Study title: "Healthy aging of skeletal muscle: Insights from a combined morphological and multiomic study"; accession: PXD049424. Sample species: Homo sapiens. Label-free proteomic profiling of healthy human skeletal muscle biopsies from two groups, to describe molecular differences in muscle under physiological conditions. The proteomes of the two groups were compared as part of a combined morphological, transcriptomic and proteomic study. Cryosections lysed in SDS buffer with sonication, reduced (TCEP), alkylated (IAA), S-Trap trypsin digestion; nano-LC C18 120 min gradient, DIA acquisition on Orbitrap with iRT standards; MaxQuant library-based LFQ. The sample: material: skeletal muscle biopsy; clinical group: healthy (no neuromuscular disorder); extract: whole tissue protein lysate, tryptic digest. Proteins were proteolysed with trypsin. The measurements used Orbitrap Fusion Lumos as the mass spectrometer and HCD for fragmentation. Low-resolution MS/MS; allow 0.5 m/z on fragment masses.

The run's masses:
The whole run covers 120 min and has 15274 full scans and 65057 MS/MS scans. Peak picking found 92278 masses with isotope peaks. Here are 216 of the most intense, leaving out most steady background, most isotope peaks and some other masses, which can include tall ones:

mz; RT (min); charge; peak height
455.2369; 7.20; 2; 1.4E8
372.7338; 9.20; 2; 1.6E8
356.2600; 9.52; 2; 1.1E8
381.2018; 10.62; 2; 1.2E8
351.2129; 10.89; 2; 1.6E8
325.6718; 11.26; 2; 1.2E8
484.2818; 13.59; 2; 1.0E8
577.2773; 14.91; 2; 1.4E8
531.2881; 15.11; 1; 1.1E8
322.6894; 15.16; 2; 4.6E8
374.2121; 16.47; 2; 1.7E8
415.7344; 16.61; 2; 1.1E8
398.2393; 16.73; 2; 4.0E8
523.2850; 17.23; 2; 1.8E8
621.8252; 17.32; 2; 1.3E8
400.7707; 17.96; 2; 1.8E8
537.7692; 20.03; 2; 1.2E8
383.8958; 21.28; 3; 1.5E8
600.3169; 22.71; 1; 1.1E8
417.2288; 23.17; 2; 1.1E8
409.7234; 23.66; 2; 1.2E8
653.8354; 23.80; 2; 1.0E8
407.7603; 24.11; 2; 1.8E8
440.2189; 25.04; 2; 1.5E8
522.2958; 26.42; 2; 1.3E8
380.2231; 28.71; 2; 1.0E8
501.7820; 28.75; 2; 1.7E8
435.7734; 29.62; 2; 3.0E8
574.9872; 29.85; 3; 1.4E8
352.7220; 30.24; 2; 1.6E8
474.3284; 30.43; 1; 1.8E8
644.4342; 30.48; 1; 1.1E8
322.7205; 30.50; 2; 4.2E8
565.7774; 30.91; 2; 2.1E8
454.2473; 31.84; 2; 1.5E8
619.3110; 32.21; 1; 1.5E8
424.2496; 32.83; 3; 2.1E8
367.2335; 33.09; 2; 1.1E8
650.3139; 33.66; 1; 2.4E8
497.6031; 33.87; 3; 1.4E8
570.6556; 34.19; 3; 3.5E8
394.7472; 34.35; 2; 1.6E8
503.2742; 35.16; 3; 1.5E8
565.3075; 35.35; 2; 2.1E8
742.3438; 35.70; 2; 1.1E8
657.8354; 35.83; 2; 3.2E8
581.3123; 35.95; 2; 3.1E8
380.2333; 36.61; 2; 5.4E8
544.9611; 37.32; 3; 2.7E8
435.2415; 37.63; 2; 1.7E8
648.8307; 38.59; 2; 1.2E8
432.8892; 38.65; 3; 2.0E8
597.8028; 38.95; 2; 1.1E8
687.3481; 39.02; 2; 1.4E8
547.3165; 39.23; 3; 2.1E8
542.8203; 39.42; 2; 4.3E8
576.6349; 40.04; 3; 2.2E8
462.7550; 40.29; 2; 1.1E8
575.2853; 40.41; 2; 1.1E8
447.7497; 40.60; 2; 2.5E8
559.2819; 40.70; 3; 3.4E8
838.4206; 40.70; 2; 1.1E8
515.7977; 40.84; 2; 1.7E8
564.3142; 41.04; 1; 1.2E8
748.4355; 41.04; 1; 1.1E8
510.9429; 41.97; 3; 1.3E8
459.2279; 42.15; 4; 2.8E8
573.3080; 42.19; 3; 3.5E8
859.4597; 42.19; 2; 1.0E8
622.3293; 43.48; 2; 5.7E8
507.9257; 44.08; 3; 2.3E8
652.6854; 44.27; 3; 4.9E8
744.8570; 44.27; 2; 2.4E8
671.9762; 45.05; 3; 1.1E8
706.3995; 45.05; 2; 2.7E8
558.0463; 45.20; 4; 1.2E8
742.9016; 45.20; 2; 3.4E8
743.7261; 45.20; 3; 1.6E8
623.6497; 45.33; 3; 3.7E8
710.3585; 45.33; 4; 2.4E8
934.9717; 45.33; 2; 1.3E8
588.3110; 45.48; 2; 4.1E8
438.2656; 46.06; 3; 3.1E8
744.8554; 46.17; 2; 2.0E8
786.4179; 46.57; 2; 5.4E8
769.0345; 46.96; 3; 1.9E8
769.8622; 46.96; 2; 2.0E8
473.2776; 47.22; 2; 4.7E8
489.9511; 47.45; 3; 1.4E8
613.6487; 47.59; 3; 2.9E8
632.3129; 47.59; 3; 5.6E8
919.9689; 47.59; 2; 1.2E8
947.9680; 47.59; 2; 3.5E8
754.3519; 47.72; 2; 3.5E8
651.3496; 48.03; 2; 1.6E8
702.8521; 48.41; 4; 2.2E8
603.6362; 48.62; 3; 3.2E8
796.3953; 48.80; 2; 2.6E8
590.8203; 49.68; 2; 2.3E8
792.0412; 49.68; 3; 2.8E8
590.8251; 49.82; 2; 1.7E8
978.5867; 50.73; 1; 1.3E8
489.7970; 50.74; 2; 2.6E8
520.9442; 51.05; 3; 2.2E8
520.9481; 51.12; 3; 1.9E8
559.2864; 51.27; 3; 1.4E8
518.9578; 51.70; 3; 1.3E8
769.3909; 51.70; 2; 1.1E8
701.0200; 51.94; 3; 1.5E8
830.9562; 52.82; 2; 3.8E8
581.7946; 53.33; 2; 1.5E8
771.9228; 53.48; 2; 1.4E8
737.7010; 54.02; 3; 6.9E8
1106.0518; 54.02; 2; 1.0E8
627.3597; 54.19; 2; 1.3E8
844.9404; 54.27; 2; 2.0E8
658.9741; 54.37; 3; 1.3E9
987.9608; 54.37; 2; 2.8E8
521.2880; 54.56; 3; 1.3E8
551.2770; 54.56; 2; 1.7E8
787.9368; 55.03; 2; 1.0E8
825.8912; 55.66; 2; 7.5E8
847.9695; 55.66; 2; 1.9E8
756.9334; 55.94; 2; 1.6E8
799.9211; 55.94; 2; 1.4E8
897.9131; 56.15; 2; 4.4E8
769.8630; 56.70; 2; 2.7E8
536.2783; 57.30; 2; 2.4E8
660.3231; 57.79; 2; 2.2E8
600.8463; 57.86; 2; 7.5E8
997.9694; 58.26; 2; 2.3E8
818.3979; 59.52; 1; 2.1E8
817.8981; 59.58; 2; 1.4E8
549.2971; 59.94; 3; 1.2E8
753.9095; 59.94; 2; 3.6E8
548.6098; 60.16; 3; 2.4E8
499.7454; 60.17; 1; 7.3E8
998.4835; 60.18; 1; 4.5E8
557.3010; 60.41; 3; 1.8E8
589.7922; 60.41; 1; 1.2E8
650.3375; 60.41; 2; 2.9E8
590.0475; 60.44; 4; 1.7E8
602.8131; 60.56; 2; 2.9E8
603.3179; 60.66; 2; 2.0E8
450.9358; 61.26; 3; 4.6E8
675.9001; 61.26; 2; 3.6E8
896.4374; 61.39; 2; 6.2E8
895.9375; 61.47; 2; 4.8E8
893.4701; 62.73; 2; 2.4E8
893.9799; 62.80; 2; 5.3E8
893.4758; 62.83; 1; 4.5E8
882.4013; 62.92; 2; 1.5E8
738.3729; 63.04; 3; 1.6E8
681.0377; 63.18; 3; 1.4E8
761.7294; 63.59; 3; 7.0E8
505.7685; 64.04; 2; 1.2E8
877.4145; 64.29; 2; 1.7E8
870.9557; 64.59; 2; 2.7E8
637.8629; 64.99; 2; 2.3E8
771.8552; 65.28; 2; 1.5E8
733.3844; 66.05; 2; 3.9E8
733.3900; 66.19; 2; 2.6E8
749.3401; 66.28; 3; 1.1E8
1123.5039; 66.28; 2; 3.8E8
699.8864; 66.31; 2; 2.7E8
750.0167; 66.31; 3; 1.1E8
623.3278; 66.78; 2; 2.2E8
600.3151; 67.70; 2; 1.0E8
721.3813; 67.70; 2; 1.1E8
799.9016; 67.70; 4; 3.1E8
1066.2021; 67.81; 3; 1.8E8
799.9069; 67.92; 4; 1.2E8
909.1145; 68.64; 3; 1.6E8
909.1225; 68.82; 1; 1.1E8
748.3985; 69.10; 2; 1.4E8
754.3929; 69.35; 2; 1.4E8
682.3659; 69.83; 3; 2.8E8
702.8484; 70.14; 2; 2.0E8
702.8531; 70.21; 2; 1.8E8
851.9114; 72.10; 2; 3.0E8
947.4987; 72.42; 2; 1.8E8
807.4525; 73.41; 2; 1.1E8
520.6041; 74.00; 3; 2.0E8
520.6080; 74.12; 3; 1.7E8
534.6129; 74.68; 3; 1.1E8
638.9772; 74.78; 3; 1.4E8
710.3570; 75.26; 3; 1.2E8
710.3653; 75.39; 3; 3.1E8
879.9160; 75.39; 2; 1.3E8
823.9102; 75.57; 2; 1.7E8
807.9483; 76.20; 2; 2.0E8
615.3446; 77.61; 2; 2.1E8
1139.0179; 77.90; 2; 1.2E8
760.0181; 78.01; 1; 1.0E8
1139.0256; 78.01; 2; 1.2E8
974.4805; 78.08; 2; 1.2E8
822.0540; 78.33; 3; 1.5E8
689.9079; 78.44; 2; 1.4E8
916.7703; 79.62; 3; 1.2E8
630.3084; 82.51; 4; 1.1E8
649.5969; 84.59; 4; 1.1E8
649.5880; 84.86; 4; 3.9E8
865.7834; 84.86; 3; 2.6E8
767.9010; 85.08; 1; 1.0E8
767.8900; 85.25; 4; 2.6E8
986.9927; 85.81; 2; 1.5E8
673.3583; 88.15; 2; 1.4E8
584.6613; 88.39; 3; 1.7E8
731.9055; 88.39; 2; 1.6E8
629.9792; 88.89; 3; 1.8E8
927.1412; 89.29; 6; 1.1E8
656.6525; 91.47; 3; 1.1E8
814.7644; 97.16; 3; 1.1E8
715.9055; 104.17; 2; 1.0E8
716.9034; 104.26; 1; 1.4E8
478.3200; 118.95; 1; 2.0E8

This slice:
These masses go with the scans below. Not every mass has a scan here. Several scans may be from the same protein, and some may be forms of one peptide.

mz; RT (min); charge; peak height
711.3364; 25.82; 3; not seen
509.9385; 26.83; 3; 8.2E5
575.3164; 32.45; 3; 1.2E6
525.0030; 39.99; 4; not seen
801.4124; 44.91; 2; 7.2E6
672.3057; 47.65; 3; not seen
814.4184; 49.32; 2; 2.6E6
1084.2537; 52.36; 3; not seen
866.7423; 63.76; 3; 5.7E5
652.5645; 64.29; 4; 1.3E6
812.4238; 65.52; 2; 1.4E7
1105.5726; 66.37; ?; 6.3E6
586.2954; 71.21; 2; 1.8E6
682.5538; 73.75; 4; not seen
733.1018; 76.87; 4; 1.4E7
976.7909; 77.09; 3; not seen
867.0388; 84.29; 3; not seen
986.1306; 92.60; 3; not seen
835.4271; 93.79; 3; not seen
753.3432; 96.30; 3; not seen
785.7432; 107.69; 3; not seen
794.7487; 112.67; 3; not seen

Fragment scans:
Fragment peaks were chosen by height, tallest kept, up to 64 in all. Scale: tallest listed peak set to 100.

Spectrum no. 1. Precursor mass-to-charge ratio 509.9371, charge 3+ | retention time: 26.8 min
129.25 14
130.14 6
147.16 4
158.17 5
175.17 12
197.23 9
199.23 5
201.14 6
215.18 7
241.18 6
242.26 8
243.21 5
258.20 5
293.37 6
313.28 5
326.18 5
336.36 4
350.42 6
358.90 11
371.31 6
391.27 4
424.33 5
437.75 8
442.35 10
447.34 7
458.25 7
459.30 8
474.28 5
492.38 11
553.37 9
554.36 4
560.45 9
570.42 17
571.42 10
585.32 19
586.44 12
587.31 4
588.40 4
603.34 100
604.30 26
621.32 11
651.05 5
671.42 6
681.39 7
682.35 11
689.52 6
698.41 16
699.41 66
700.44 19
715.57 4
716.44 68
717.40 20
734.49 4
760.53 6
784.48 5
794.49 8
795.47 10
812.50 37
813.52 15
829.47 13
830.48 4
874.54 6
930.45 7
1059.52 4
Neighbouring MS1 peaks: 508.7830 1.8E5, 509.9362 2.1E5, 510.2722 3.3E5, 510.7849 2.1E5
Assignments: no ion series assigned
What it could be: no peptide assigned

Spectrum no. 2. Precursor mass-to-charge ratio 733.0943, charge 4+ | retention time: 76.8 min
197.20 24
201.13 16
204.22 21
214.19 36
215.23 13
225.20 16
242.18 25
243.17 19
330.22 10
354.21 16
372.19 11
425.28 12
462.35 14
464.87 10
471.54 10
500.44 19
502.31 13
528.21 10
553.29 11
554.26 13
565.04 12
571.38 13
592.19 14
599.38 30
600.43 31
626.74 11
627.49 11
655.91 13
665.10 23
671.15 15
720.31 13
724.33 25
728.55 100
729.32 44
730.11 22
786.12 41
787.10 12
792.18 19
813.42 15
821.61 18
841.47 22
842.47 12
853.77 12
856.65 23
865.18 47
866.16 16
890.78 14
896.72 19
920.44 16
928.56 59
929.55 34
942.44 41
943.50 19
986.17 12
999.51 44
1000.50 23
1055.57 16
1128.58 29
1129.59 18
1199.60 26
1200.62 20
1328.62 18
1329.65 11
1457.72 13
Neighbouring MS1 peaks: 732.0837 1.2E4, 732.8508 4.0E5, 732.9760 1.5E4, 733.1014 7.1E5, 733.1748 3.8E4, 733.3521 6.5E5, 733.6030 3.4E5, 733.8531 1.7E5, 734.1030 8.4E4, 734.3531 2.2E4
Assignments: 204.22 y2 +GK | 462.35 y4 +EE | 599.38 y5 +H | 841.47 y7 +LE | 928.56 y8 +S | 464.87 y8²⁺ | 999.51 y9 +A | 500.44 y9²⁺ | 1128.58 y10 +E | 565.04 y10²⁺ | 1199.60 y11 +A | 600.43 y11²⁺ | 1328.62 y12 +E | 665.10 y12²⁺ | 1457.72 y13 +E | 786.12 y14²⁺ +L | 821.61 y15²⁺ +A | 865.18 y16²⁺ +S | 986.17 y18²⁺ +LQ[Deamidated] | 242.18 b2 +QL | 571.38 b5 +EAE | 920.44 y17-H2O²⁺ | 225.20 b2-NH3 | 354.21 b3-NH3 | 425.28 b4-NH3 | 553.29 b5-H2O | 554.26 b5-NH3 | 813.42 b7-NH3 | 942.44 b8-NH3 | 1055.57 b9-NH3 | 214.19 a2 | 842.47 y7 isotope | 943.50 b8-NH3 isotope | 1000.50 y9 isotope | 1129.59 y10 isotope | 1200.62 y11 isotope | 1329.65 y12 isotope
What it could be:
1. QLEAEKMELQ[Deamidated]SALEEAEASLEHEEGK - 45%
2. Q[Deamidated]LEAEKMELQSALEEAEASLEHEEGK - 40%
Same sequence; the site is what is uncertain.
From: Myosin-7 (MYH7, P12883)

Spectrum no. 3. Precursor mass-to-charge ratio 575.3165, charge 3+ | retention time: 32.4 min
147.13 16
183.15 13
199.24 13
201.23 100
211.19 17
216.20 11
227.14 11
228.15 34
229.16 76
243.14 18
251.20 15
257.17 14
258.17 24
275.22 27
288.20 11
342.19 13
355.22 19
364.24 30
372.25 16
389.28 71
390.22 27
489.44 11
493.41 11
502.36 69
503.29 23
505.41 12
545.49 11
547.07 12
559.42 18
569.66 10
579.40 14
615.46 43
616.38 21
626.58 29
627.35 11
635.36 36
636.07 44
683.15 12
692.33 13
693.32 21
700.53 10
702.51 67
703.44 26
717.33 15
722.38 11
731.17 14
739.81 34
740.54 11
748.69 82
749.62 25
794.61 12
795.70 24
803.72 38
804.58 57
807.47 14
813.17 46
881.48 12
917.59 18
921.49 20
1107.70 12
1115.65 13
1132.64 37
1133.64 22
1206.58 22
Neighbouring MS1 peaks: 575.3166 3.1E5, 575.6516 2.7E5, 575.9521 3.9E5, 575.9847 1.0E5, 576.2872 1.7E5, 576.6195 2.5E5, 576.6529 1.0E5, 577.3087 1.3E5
Assignments: 147.13 y1 +K | 275.22 y2 +Q | 389.28 y3 +N | 502.36 y4 +I | 615.46 y5 +L | 702.51 y6 +S | 917.59 y8 +NT | 1132.64 y10 +SQ | 635.36 y11²⁺ +H | 748.69 y13²⁺ +LL | 813.17 y14²⁺ +Q[Deamidated] | 229.16 b2 +VQ[Deamidated] | 342.19 b3 +L | 807.47 b7 | 921.49 b8 +N | 258.17 y2-NH3 | 372.25 y3-NH3 | 1115.65 y10-NH3 | 626.58 y11-H2O²⁺ | 211.19 b2-H2O | 201.23 a2 | 569.66 precursor-H2O³⁺ | 390.22 y3 isotope | 503.29 y4 isotope | 616.38 y5 isotope | 703.44 y6 isotope | 1133.64 y10 isotope
What it could be:
1. VQ[Deamidated]LLHSQNTSLINQK - 80%
2. VQLLHSQ[Deamidated]NTSLINQK - 15%
Same sequence; the site is what is uncertain.
From: Myosin-7 (MYH7, P12883) (or a close relative)

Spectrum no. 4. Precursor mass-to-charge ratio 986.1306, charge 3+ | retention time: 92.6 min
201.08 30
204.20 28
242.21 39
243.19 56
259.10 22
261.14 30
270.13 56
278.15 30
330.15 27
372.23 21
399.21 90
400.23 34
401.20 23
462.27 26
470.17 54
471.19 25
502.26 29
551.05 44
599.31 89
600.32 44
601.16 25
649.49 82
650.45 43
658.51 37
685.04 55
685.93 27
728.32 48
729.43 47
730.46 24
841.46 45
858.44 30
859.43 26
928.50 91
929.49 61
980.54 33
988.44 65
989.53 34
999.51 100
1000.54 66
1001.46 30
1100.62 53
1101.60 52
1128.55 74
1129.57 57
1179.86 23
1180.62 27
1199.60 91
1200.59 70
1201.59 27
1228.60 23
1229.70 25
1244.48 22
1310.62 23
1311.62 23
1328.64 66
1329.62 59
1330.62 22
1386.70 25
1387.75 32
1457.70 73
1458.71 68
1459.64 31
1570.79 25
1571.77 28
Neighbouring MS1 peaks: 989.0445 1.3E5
Assignments: 204.20 y2 +GK | 462.27 y4 +EE | 728.32 y6 +EH | 841.46 y7 +L | 928.50 y8 +S | 999.51 y9 +A | 1128.55 y10 +E | 1199.60 y11 +A | 1328.64 y12 +E | 1457.70 y13 +E | 1570.79 y14 +L | 1244.48 y22²⁺ | 270.13 b2 +[Formyl]-QL | 399.21 b3 +E | 470.17 b4 +A | 858.44 b7 +EKM | 1100.62 b9 +EL | 551.05 b9²⁺ | 1228.60 b10 +Q | 658.51 b11²⁺ +S | 1386.70 b12 +A | 1310.62 y12-H2O | 1311.62 y12-NH3 | 242.21 a2 | 599.31 y5 or b5 | 1179.86 y21²⁺ or b21²⁺ | 980.54 precursor-H2O³⁺ | 400.23 b3 isotope | 929.49 y8 isotope | 1000.54 y9 isotope | 1129.57 y10 isotope | 1200.59 y11 isotope | 1329.62 y12 isotope | 1458.71 y13 isotope | 1571.77 y14 isotope
What it could be:
1. [Formyl]-QLEAEKMELQSALEEAEASLEHEEGK - 90%
From: Myosin-7 (MYH7, P12883)

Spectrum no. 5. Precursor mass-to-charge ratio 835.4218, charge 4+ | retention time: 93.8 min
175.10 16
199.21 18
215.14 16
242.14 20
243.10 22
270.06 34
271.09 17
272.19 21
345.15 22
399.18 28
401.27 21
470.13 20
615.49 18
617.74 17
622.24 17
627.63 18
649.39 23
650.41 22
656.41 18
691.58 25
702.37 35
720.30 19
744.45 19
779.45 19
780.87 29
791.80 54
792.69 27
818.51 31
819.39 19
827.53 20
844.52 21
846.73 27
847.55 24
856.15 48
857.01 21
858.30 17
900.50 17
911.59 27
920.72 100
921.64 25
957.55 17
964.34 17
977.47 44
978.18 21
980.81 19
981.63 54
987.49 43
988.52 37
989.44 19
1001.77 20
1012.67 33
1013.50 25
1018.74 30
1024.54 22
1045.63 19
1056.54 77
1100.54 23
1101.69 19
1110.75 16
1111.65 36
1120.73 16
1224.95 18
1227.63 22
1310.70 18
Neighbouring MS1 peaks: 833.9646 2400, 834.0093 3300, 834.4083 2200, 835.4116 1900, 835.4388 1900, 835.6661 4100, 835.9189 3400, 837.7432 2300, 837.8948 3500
Compared with scan 4, the neutral mass is about 382.29 Da heavier. Shared peaks include scan 4's b2, b3, b4, b7 and b9. Shifted by that mass: scan 4's y4 to 844.52 (y7 here), y8 to 1310.70 (y11 here).
Assignments: 175.10 y1 +R | 401.27 y3 +IL | 844.52 y7 | 981.63 y8 +H | 1310.70 y11 +SLE | 691.58 y12²⁺ +A | 791.80 y14²⁺ +AE | 856.15 y15²⁺ +E | 920.72 y16²⁺ +E | 977.47 y17²⁺ +L | 1012.67 y18²⁺ +A | 270.06 b2 +[Formyl]-QL | 399.18 b3 +E | 470.13 b4 +A | 858.30 b7 +EKM | 987.49 b8 +E | 1100.54 b9 +L | 911.59 y16-H2O²⁺ | 242.14 a2 | 1101.69 b9 isotope
What it could be:
1. [Formyl]-QLEAEKMELQSALEEAEASLEHEEGKILR - 90%
From: Myosin-7 (MYH7, P12883)

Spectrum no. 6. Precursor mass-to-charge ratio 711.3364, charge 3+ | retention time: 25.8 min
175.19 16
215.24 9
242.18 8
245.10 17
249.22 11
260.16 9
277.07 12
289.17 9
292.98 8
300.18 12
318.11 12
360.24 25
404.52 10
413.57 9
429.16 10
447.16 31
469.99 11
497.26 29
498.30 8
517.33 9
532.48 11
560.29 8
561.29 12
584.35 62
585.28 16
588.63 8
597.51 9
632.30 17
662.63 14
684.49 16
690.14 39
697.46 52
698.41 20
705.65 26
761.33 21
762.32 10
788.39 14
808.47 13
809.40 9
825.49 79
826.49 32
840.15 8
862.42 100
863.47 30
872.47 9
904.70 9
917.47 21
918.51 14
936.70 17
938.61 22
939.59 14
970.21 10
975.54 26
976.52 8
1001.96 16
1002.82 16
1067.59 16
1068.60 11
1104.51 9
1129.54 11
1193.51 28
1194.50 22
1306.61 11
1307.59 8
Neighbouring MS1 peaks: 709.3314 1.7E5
Assignments: 175.19 y1 +R | 289.17 y2 +N | 360.24 y3 +A | 497.26 y4 +H | 249.22 y4²⁺ | 584.35 y5 +S | 697.46 y6 +L | 825.49 y7 +Q | 938.61 y8 +I | 469.99 y8²⁺ | 1067.59 y9 +E | 936.70 y16²⁺ | 1001.96 y17²⁺ +M | 260.16 b2 +KM | 561.29 b5 +EGD | 788.39 b7 +LN | 917.47 b8 +E | 1193.51 b10 +M[Oxidation]E | 597.51 b10²⁺ | 1306.61 b11 +I | 808.47 y7-NH3 | 242.18 b2-H2O | 970.21 b17-H2O²⁺ | 498.30 y4 isotope | 585.28 y5 isotope | 698.41 y6 isotope | 809.40 y7-NH3 isotope | 826.49 y7 isotope | 918.51 b8 isotope | 939.59 y8 isotope | 1068.60 y9 isotope | 1194.50 b10 isotope | 1307.59 b11 isotope
What it could be:
1. KMEGDLNEM[Oxidation]EIQLSHANR isolated at M+1 - 90%
From: Myosin-7 (MYH7, P12883) (or a close relative)

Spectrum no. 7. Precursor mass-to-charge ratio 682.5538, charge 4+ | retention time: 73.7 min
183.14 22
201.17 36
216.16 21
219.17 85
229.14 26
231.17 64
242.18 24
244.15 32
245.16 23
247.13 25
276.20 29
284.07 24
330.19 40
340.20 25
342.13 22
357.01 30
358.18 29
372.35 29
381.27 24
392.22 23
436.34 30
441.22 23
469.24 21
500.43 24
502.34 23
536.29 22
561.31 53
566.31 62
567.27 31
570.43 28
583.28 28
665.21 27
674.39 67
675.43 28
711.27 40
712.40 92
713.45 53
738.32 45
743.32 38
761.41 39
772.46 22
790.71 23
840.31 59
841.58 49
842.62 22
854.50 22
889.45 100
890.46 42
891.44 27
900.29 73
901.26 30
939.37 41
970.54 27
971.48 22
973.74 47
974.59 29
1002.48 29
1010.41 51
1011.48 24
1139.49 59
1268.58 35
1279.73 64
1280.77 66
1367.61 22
Assignments: 583.28 y2 +C[Glutathione]R | 712.40 y3 +E | 840.31 y4 +Q | 939.37 y5 +V | 1010.41 y6 +A | 1139.49 y7 +E | 570.43 y7²⁺ | 1268.58 y8 +E | 1367.61 y9 +V | 561.31 b5 | 674.39 b6 +L | 761.41 b7 +S | 381.27 b7²⁺ | 889.45 b8 +Q | 1002.48 b9 +L | 854.50 y12-H2O²⁺ | 242.18 b2-H2O | 675.43 b6 isotope | 713.45 y3 isotope | 890.46 b8 isotope | 1011.48 y6 isotope
What it could be:
1. KMDADLSQLQTEVEEAVQEC[Glutathione]R - 90%
From: Myosin-7 (MYH7, P12883)

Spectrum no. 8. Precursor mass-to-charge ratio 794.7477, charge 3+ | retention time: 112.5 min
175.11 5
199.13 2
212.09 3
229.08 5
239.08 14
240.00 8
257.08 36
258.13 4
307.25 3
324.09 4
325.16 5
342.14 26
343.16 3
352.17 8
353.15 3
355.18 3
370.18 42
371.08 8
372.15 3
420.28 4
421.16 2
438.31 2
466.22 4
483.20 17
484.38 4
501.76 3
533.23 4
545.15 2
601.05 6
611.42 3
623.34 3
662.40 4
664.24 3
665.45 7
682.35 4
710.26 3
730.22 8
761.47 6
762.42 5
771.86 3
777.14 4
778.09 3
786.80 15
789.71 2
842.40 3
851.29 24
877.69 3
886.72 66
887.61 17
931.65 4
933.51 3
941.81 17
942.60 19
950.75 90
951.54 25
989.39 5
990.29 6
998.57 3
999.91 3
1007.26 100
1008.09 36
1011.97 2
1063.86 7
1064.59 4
Assignments: 175.11 y1 +R | 533.23 y4 +QTE | 662.40 y5 +E | 761.47 y6 +V | 786.80 y13²⁺ | 851.29 y14²⁺ +E | 886.72 y15²⁺ +A | 950.75 y16²⁺ +Q | 1007.26 y17²⁺ +L | 257.08 b2 +[Formyl]-NN | 370.18 b3 +L | 483.20 b4 +L | 611.42 b5 +Q | 682.35 b6 +A | 239.08 b2-H2O | 352.17 b3-H2O | 229.08 a2 | 342.14 a3 | 941.81 y16-H2O²⁺ or y16-NH3²⁺ | 371.08 b3 isotope | 484.38 b4 isotope
What it could be:
1. [Formyl]-NNLLQAELEELRAVVEQTER - 85%
From: Myosin-7 (MYH7, P12883) (or a close relative)

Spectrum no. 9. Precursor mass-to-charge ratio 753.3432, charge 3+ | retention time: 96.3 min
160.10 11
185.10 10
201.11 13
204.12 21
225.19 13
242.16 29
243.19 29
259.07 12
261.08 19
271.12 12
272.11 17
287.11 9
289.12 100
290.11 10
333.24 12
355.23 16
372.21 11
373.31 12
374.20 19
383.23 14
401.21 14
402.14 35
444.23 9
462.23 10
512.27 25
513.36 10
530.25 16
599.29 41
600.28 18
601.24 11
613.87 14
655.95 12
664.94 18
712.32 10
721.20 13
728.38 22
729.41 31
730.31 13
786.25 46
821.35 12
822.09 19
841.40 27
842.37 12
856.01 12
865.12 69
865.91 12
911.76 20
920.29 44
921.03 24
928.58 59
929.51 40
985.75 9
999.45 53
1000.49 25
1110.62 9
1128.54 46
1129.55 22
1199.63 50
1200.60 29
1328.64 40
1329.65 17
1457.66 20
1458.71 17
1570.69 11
Assignments: 204.12 y2 +GK | 333.24 y3 +E | 462.23 y4 +E | 599.29 y5 +H | 728.38 y6 +E | 841.40 y7 +L | 928.58 y8 +S | 999.45 y9 +A | 1128.54 y10 +E | 1199.63 y11 +A | 1328.64 y12 +E | 664.94 y12²⁺ | 1457.66 y13 +E | 729.41 y13²⁺ | 1570.69 y14 +L | 786.25 y14²⁺ | 865.12 y16²⁺ +SA | 985.75 y18²⁺ +LQ | 160.10 b1 +[Formyl]-M | 289.12 b2 +E | 402.14 b3 +L | 530.25 b4 +Q | 444.23 y4-H2O | 655.95 y12-H2O²⁺ | 856.01 y16-H2O²⁺ | 271.12 b2-H2O | 512.27 b4-H2O | 261.08 a2 | 374.20 a3 | 821.35 y15²⁺ or b15-H2O²⁺ | 513.36 b4-H2O isotope | 842.37 y7 isotope | 929.51 y8 isotope | 1000.49 y9 isotope | 1129.55 y10 isotope | 1200.60 y11 isotope | 1329.65 y12 isotope | 1458.71 y13 isotope
What it could be:
1. [Formyl]-MELQSALEEAEASLEHEEGK - 45%
From: Myosin-7 (MYH7, P12883), if the peptide is right

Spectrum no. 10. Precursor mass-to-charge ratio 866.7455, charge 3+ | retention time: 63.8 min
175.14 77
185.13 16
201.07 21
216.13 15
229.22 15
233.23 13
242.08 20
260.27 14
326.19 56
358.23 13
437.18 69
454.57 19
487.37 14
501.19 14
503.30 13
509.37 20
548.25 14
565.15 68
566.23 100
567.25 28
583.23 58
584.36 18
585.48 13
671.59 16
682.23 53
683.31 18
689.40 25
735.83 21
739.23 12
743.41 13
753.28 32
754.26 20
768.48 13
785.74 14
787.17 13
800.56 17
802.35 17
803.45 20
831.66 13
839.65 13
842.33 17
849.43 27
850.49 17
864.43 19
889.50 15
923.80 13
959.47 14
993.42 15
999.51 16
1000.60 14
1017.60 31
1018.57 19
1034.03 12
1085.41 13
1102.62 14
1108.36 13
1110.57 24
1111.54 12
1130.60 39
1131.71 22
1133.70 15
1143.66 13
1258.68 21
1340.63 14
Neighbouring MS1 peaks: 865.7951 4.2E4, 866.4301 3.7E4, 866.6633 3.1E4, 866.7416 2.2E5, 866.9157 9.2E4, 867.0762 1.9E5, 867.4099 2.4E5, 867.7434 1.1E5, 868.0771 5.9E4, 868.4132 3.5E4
Assignments: 175.14 y1 +R | 326.19 y2 +C[Trioxidation] | 583.23 y4 +QE | 682.23 y5 +V | 753.28 y6 +A | 1110.57 y9 +VEE | 1340.63 y11 +TE | 503.30 b4 | 689.40 b6 +AD | 802.35 b7 +L | 889.50 b8 +S | 1017.60 b9 +Q | 509.37 b9²⁺ | 1130.60 b10 +L | 1258.68 b11 +Q | 923.80 b16²⁺ | 437.18 y3-H2O | 864.43 y7-H2O | 993.42 y8-H2O | 229.22 a2 | 1102.62 a10 | 566.23 y4-NH3 or b10²⁺ | 999.51 b9-H2O or b18-H2O²⁺ | 584.36 y4 isotope | 683.31 y5 isotope | 754.26 y6 isotope | 1018.57 b9 isotope | 1111.54 y9 isotope | 1131.71 b10 isotope
What it could be:
1. KKMDADLSQLQTEVEEAVQEC[Trioxidation]R - 90%
From: Myosin-7 (MYH7, P12883)

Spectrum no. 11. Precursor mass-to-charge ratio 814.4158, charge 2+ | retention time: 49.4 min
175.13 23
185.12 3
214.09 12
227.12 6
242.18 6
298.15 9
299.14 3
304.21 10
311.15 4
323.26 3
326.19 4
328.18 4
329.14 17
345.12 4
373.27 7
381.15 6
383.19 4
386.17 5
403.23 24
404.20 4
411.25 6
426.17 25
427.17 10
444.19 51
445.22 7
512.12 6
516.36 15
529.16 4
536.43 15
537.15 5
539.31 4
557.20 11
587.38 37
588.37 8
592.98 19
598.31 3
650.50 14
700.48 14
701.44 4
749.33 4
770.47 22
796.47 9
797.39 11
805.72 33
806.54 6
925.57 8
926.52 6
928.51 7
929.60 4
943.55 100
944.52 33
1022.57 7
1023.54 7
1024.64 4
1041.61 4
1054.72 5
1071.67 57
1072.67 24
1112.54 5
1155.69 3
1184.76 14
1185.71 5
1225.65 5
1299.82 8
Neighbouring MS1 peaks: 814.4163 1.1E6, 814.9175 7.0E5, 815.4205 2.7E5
Assignments: 175.13 y1 +R | 304.21 y2 +E | 403.23 y3 +V | 516.36 y4 +I | 587.38 y5 +A | 700.48 y6 +I | 943.55 y8 +EN | 1071.67 y9 +K | 536.43 y9²⁺ | 1184.76 y10 +L | 592.98 y10²⁺ | 1299.82 y11 +D | 650.50 y11²⁺ | 214.09 b2 +[Formyl]-AN | 329.14 b3 +D | 444.19 b4 +D | 557.20 b5 +L | 928.51 b8 +KEN | 1041.61 b9 +I | 1112.54 b10 +A | 1225.65 b11 +I | 386.17 y3-NH3 | 925.57 y8-H2O | 1054.72 y9-NH3 | 311.15 b3-H2O | 426.17 b4-H2O | 539.31 b5-H2O | 797.39 b7-NH3 | 1023.54 b9-H2O | 529.16 a5 | 796.47 y7-H2O or b7-H2O | 805.72 precursor-H2O²⁺ | 404.20 y3 isotope | 445.22 b4 isotope | 588.37 y5 isotope | 701.44 y6 isotope | 929.60 b8 isotope | 944.52 y8 isotope | 1072.67 y9 isotope | 1185.71 y10 isotope
What it could be:
1. [Formyl]-ANDDLKENIAIVER - 85%
From: Myosin-7 (MYH7, P12883) (or a close relative)

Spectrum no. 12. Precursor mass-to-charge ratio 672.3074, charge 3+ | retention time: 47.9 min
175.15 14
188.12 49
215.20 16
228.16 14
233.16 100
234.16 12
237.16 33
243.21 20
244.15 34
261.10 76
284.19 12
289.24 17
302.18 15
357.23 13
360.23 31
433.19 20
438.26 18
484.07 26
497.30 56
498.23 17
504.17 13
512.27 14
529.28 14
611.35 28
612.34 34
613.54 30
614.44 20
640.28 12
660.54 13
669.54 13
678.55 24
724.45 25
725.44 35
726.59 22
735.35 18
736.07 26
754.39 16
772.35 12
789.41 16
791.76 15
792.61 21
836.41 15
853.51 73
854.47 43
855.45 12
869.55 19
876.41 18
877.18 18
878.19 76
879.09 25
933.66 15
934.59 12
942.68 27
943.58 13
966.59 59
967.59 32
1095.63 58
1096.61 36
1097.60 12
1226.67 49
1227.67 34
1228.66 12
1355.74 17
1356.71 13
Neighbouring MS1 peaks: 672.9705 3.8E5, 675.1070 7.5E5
Assignments: 175.15 y1 +R | 289.24 y2 +N | 360.23 y3 +A | 497.30 y4 +H | 612.34 y5 +S[Formyl] | 725.44 y6 +L | 853.51 y7 +Q | 966.59 y8 +I | 484.07 y8²⁺ | 1095.63 y9 +E | 1226.67 y10 +M | 1355.74 y11 +E | 678.55 y11²⁺ | 735.35 y12²⁺ +N | 878.19 y15²⁺ +GDL | 942.68 y16²⁺ +E | 261.10 b2 +ME | 433.19 b4 +GD | 789.41 b7 +LNE | 669.54 y11-H2O²⁺ | 933.66 y16-H2O²⁺ | 243.21 b2-H2O | 772.35 b7-NH3 | 233.16 a2 | 498.23 y4 isotope | 854.47 y7 isotope | 967.59 y8 isotope | 1096.61 y9 isotope | 1227.67 y10 isotope | 1356.71 y11 isotope
What it could be:
1. MEGDLNEMEIQLS[Formyl]HANR - 90%
From: Myosin-7 (MYH7, P12883) (or a close relative)

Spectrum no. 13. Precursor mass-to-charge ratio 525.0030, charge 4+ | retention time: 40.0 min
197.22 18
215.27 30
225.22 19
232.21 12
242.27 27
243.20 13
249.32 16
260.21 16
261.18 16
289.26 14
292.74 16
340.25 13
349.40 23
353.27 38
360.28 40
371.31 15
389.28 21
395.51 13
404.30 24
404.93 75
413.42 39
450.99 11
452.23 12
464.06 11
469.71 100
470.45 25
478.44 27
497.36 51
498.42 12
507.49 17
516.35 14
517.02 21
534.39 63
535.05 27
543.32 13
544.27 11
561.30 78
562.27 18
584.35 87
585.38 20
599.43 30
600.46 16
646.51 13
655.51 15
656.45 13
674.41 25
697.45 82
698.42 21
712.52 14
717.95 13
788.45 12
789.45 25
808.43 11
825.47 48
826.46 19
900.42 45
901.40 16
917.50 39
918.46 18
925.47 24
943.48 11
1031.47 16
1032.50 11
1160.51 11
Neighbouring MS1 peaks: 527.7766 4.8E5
Assignments: 289.26 y2 +NR | 360.28 y3 +A | 497.36 y4 +H | 249.32 y4²⁺ | 584.35 y5 +S | 292.74 y5²⁺ | 697.45 y6 +L | 349.40 y6²⁺ | 825.47 y7 +Q | 413.42 y7²⁺ | 655.51 y11²⁺ | 712.52 y12²⁺ +N | 260.21 b2 +KM | 389.28 b3 +E | 561.30 b5 +GD | 674.41 b6 +L | 788.45 b7 +N | 917.50 b8 +E | 808.43 y7-NH3 | 242.27 b2-H2O | 371.31 b3-H2O | 543.32 b5-H2O | 900.42 b8-NH3 | 232.21 a2 | 498.42 y4 isotope | 562.27 b5 isotope | 585.38 y5 isotope | 698.42 y6 isotope | 901.40 b8-NH3 isotope | 918.46 b8 isotope
What it could be:
1. KMEGDLNEME[Dehydrated]IQLSHANR - 50%
2. KMEGDLNE[Dehydrated]MEIQLSHANR - 35%
Same sequence; the site is what is uncertain.
From: Myosin-7 (MYH7, P12883) (or a close relative)

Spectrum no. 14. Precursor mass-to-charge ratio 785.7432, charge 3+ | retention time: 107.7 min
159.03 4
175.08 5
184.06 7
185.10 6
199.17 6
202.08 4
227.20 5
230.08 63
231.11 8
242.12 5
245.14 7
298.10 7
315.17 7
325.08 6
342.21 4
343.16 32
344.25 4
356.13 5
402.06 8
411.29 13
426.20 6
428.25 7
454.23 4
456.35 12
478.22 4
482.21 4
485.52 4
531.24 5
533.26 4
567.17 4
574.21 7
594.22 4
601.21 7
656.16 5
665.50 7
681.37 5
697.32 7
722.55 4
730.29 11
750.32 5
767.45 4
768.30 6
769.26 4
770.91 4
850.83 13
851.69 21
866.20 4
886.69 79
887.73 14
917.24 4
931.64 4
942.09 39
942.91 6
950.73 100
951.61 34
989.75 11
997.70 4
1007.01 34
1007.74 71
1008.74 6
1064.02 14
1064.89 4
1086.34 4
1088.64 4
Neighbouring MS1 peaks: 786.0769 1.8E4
Against scan 8, the neutral mass is about 27.01 Da lighter. The peaks in common include scan 8's y1, y4, y14²⁺, y15²⁺, y16²⁺ and y17²⁺. Moved by the same mass: scan 8's b2 to 230.08, b3 to 343.16, b4 to 456.35.
Assignments: 175.08 y1 +R | 533.26 y4 +QTE | 931.64 y8 | 665.50 y11²⁺ +ELR | 730.29 y12²⁺ +E | 850.83 y14²⁺ +EL | 886.69 y15²⁺ +A | 950.73 y16²⁺ +Q | 1007.01 y17²⁺ +L | 1064.02 y18²⁺ +L | 230.08 b2 +NN[Deamidated] | 343.16 b3 +L | 456.35 b4 +L | 767.45 b7-NH3 | 202.08 a2 | 315.17 a3
What it could be:
1. NN[Deamidated]LLQAELEELRAVVEQTER - 70%
2. N[Deamidated]NLLQAELEELRAVVEQTER - 30%
Same sequence; the site is what is uncertain.
From: Myosin-7 (MYH7, P12883) (or a close relative)

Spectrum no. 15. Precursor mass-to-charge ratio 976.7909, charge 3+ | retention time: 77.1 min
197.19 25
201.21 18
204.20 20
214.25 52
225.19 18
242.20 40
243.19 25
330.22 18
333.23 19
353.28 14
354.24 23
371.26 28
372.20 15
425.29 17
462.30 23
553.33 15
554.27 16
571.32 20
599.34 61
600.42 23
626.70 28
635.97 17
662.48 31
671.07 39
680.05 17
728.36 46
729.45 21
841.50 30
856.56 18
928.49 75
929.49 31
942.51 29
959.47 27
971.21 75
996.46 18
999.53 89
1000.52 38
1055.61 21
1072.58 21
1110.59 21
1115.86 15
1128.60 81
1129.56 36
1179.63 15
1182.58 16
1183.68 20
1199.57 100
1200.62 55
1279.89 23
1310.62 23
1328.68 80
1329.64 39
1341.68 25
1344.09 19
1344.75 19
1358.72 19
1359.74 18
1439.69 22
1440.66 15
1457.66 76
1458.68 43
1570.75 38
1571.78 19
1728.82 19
Against scan 4, the neutral mass is about 28.02 Da lighter. Recurring here: scan 4's y7, y8, y9, y10, y11, y12, y13 and y14. Shifted by that mass: scan 4's b2 to 242.20, b3 to 371.26, b9 to 1072.58, b12 to 1358.72.
Assignments: 204.20 y2 +GK | 333.23 y3 +E | 462.30 y4 +E | 599.34 y5 +H | 728.36 y6 +E | 841.50 y7 +L | 928.49 y8 +S | 999.53 y9 +A | 1128.60 y10 +E | 1199.57 y11 +A | 1328.68 y12 +E | 1457.66 y13 +E | 1570.75 y14 +L | 1728.82 y16 +SA | 1115.86 y20²⁺ | 1179.63 y21²⁺ +K | 1279.89 y23²⁺ +AE | 1344.09 y24²⁺ +E | 242.20 b2 +QL | 371.26 b3 +E | 571.32 b5 +AE | 959.47 b8 +KME | 1072.58 b9 +L | 1358.72 b12 +QSA | 680.05 b12²⁺ | 1110.59 y10-H2O | 1310.62 y12-H2O | 1439.69 y13-H2O | 225.19 b2-NH3 | 353.28 b3-H2O | 354.24 b3-NH3 | 425.29 b4-NH3 | 553.33 b5-H2O | 554.27 b5-NH3 | 942.51 b8-NH3 | 1055.61 b9-NH3 | 1183.68 b10-NH3 | 1341.68 b12-NH3 | 214.25 a2 | 1182.58 b10-H2O or y11-NH3 | 971.21 precursor-H2O³⁺ | 600.42 y5 isotope | 929.49 y8 isotope | 1000.52 y9 isotope | 1129.56 y10 isotope | 1329.64 y12 isotope | 1359.74 b12 isotope | 1440.66 y13-H2O isotope | 1458.68 y13 isotope | 1571.78 y14 isotope
What it could be:
1. QLEAEKMELQSALEEAEASLEHEEGK - 90%
From: Myosin-7 (MYH7, P12883)

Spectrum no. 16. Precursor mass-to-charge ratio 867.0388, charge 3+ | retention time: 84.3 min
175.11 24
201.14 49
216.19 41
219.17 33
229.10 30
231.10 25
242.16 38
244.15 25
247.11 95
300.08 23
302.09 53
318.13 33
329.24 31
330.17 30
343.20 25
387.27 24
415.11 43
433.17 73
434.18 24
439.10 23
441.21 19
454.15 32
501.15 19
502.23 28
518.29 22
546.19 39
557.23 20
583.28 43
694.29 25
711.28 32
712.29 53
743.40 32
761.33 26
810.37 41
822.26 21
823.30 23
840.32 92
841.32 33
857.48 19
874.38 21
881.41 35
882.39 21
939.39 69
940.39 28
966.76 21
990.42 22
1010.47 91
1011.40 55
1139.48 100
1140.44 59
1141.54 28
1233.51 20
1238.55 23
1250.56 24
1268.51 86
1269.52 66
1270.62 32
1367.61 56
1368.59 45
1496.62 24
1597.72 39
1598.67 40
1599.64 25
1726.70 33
Relative to scan 7, the neutral mass is about 128.09 Da lighter. Shared peaks include that scan's y2, y3, y4, y5, y6, y7, y8 and y9. Shifted by that mass: scan 7's b5 to 433.17 (b4 here), b6 to 546.19 (b5 here), b8 to 761.33 (b7 here), b9 to 874.38 (b8 here).
Assignments: 175.11 y1 +R | 583.28 y2 +C[Glutathione] | 712.29 y3 +E | 840.32 y4 +Q | 939.39 y5 +V | 1010.47 y6 +A | 1139.48 y7 +E | 1268.51 y8 +E | 1367.61 y9 +V | 1496.62 y10 +E | 1597.72 y11 +T | 247.11 b2 +MD | 318.13 b3 +A | 433.17 b4 +D | 546.19 b5 +L | 761.33 b7 +SQ | 874.38 b8 +L | 694.29 y3-H2O | 823.30 y4-NH3 | 1250.56 y8-H2O | 229.10 b2-H2O | 300.08 b3-H2O | 857.48 b8-NH3 | 219.17 a2 | 518.29 a5 | 822.26 y4-H2O or b15-H2O²⁺ | 434.18 b4 isotope | 841.32 y4 isotope | 940.39 y5 isotope | 1011.40 y6 isotope | 1140.44 y7 isotope | 1269.52 y8 isotope | 1368.59 y9 isotope | 1598.67 y11 isotope
What it could be:
1. MDADLSQLQTEVEEAVQEC[Glutathione]R - 90%
From: Myosin-7 (MYH7, P12883)

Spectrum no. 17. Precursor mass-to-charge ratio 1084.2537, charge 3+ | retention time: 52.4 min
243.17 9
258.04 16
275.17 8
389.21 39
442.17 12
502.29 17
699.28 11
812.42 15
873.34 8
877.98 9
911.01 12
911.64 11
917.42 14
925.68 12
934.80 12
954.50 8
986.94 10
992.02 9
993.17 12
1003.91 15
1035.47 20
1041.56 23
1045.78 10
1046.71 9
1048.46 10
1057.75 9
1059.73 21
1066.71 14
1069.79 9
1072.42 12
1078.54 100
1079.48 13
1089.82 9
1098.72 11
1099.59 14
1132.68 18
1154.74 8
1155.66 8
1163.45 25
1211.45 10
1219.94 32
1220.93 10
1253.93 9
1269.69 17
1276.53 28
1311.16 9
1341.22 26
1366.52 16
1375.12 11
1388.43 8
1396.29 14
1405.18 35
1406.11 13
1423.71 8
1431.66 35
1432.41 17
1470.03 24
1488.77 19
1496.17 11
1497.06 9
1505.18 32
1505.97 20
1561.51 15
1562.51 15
Assignments: 275.17 y2 +QK | 389.21 y3 +N | 502.29 y4 +I | 917.42 y8 | 1132.68 y10 +SQ | 1269.69 y11 +H | 1048.46 y18²⁺ | 1163.45 y20²⁺ +ET | 1219.94 y21²⁺ +I | 1341.22 y23²⁺ +EL | 1405.18 y24²⁺ +Q | 1470.03 y25²⁺ +E | 1505.18 y26²⁺ +A | 1003.91 y26³⁺ | 1041.56 y27³⁺ +L | 442.17 b4 | 699.28 b6 +QE | 812.42 b7 +L | 925.68 b8 +I | 1155.66 b10 +ET | 992.02 b17²⁺ | 1375.12 b24²⁺ | 1431.66 b25²⁺ +I | 1488.77 b26²⁺ +N | 993.17 b26³⁺ | 1154.74 y20-H2O²⁺ | 1396.29 y24-H2O²⁺ | 1078.54 precursor-H2O³⁺
What it could be:
1. KLAEQELIETSERVQ[Deamidated]LLHSQNTSLINQK - 55%
2. KLAEQELIETSERVQLLHSQNTSLINQK isolated at M+1 - 25%
From: Myosin-7 (MYH7, P12883) (or a close relative), if the peptide is right

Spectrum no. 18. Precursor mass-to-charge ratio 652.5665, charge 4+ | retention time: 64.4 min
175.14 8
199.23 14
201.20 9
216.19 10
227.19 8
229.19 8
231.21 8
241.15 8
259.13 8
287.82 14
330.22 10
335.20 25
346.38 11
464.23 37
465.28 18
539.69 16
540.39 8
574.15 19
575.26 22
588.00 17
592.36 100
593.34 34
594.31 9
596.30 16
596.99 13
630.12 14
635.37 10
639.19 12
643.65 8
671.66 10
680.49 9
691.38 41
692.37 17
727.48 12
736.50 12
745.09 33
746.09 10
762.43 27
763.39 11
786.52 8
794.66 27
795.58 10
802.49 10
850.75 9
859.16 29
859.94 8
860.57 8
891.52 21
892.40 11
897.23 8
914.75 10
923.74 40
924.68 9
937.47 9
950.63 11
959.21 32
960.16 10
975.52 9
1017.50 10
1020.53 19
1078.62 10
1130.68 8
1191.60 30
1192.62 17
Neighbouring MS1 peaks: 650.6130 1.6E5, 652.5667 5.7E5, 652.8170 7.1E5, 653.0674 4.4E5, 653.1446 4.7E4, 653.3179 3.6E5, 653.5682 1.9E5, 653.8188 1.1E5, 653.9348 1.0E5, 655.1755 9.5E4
Against scan 10, this peptide measures about 9.02 Da heavier. Shared peaks include scan 10's b7, b10, b16²⁺ and y1. Shifted by that mass: scan 10's y2 to 335.20, y4 to 592.36, y5 to 691.38, y6 to 762.43.
Assignments: 175.14 y1 +R | 335.20 y2 +C[Carbamidomethyl] | 464.23 y3 +E | 592.36 y4 +Q | 691.38 y5 +V | 346.38 y5²⁺ | 762.43 y6 +A | 891.52 y7 +E | 1020.53 y8 +E | 287.82 b5²⁺ | 802.49 b7 +DL | 1130.68 b10 +SQL | 630.12 b11²⁺ +Q | 680.49 b12²⁺ +T | 745.09 b13²⁺ +E | 794.66 b14²⁺ +V | 859.16 b15²⁺ +E | 923.74 b16²⁺ +E | 959.21 b17²⁺ +A | 575.26 y4-NH3 | 229.19 a2 | 1017.50 b9 or y17²⁺ | 593.34 y4 isotope | 692.37 y5 isotope | 763.39 y6 isotope | 892.40 y7 isotope
What it could be:
1. KKMDADLSQLQTEVEEAVQEC[Carbamidomethyl]R - 99%
From: Myosin-7 (MYH7, P12883)

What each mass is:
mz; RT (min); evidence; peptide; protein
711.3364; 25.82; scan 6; KMEGDLNEM[Oxidation]EIQLSHANR isolated at M+1; MYH7 (or a close relative)
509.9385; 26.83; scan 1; unknown; -
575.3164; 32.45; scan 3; VQ[Deamidated]LLHSQNTSLINQK (site uncertain); MYH7 (or a close relative)
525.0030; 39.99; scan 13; KMEGDLNEME[Dehydrated]IQLSHANR (site uncertain); MYH7 (or a close relative)
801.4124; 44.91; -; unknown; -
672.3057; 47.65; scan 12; MEGDLNEMEIQLS[Formyl]HANR; MYH7 (or a close relative)
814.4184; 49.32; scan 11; [Formyl]-ANDDLKENIAIVER; MYH7 (or a close relative)
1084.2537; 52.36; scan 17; KLAEQELIETSERVQ[Deamidated]LLHSQNTSLINQK (uncertain); MYH7 (or a close relative), if the peptide is right
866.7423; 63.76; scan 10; KKMDADLSQLQTEVEEAVQEC[Trioxidation]R; MYH7
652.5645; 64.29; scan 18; KKMDADLSQLQTEVEEAVQEC[Carbamidomethyl]R; MYH7
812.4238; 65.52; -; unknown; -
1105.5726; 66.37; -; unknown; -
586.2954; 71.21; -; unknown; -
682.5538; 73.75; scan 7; KMDADLSQLQTEVEEAVQEC[Glutathione]R; MYH7
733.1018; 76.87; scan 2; QLEAEKMELQ[Deamidated]SALEEAEASLEHEEGK (site uncertain); MYH7
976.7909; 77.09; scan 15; QLEAEKMELQSALEEAEASLEHEEGK; MYH7
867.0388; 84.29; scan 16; MDADLSQLQTEVEEAVQEC[Glutathione]R; MYH7
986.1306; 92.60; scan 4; [Formyl]-QLEAEKMELQSALEEAEASLEHEEGK; MYH7
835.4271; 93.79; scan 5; [Formyl]-QLEAEKMELQSALEEAEASLEHEEGKILR; MYH7
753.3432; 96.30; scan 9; [Formyl]-MELQSALEEAEASLEHEEGK (only a guess); MYH7, if the peptide is right
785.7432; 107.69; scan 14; NN[Deamidated]LLQAELEELRAVVEQTER (site uncertain); MYH7 (or a close relative)
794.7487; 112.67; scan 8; [Formyl]-NNLLQAELEELRAVVEQTER; MYH7 (or a close relative)

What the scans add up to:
- Scans 2, 3, 4, 5, 6, 7, 8, 10, 11, 12, 13, 14, 15, 16 and 18: 10 peptides of Myosin-7 (MYH7, P12883). These scans cover residues 1532-1560, 1617-1634, 1663-1676, 1678-1697 and 1713-1749 of its 1935 residues. 5 of the peptides could also come from a close relative. Scans 9 and 17 may belong here too.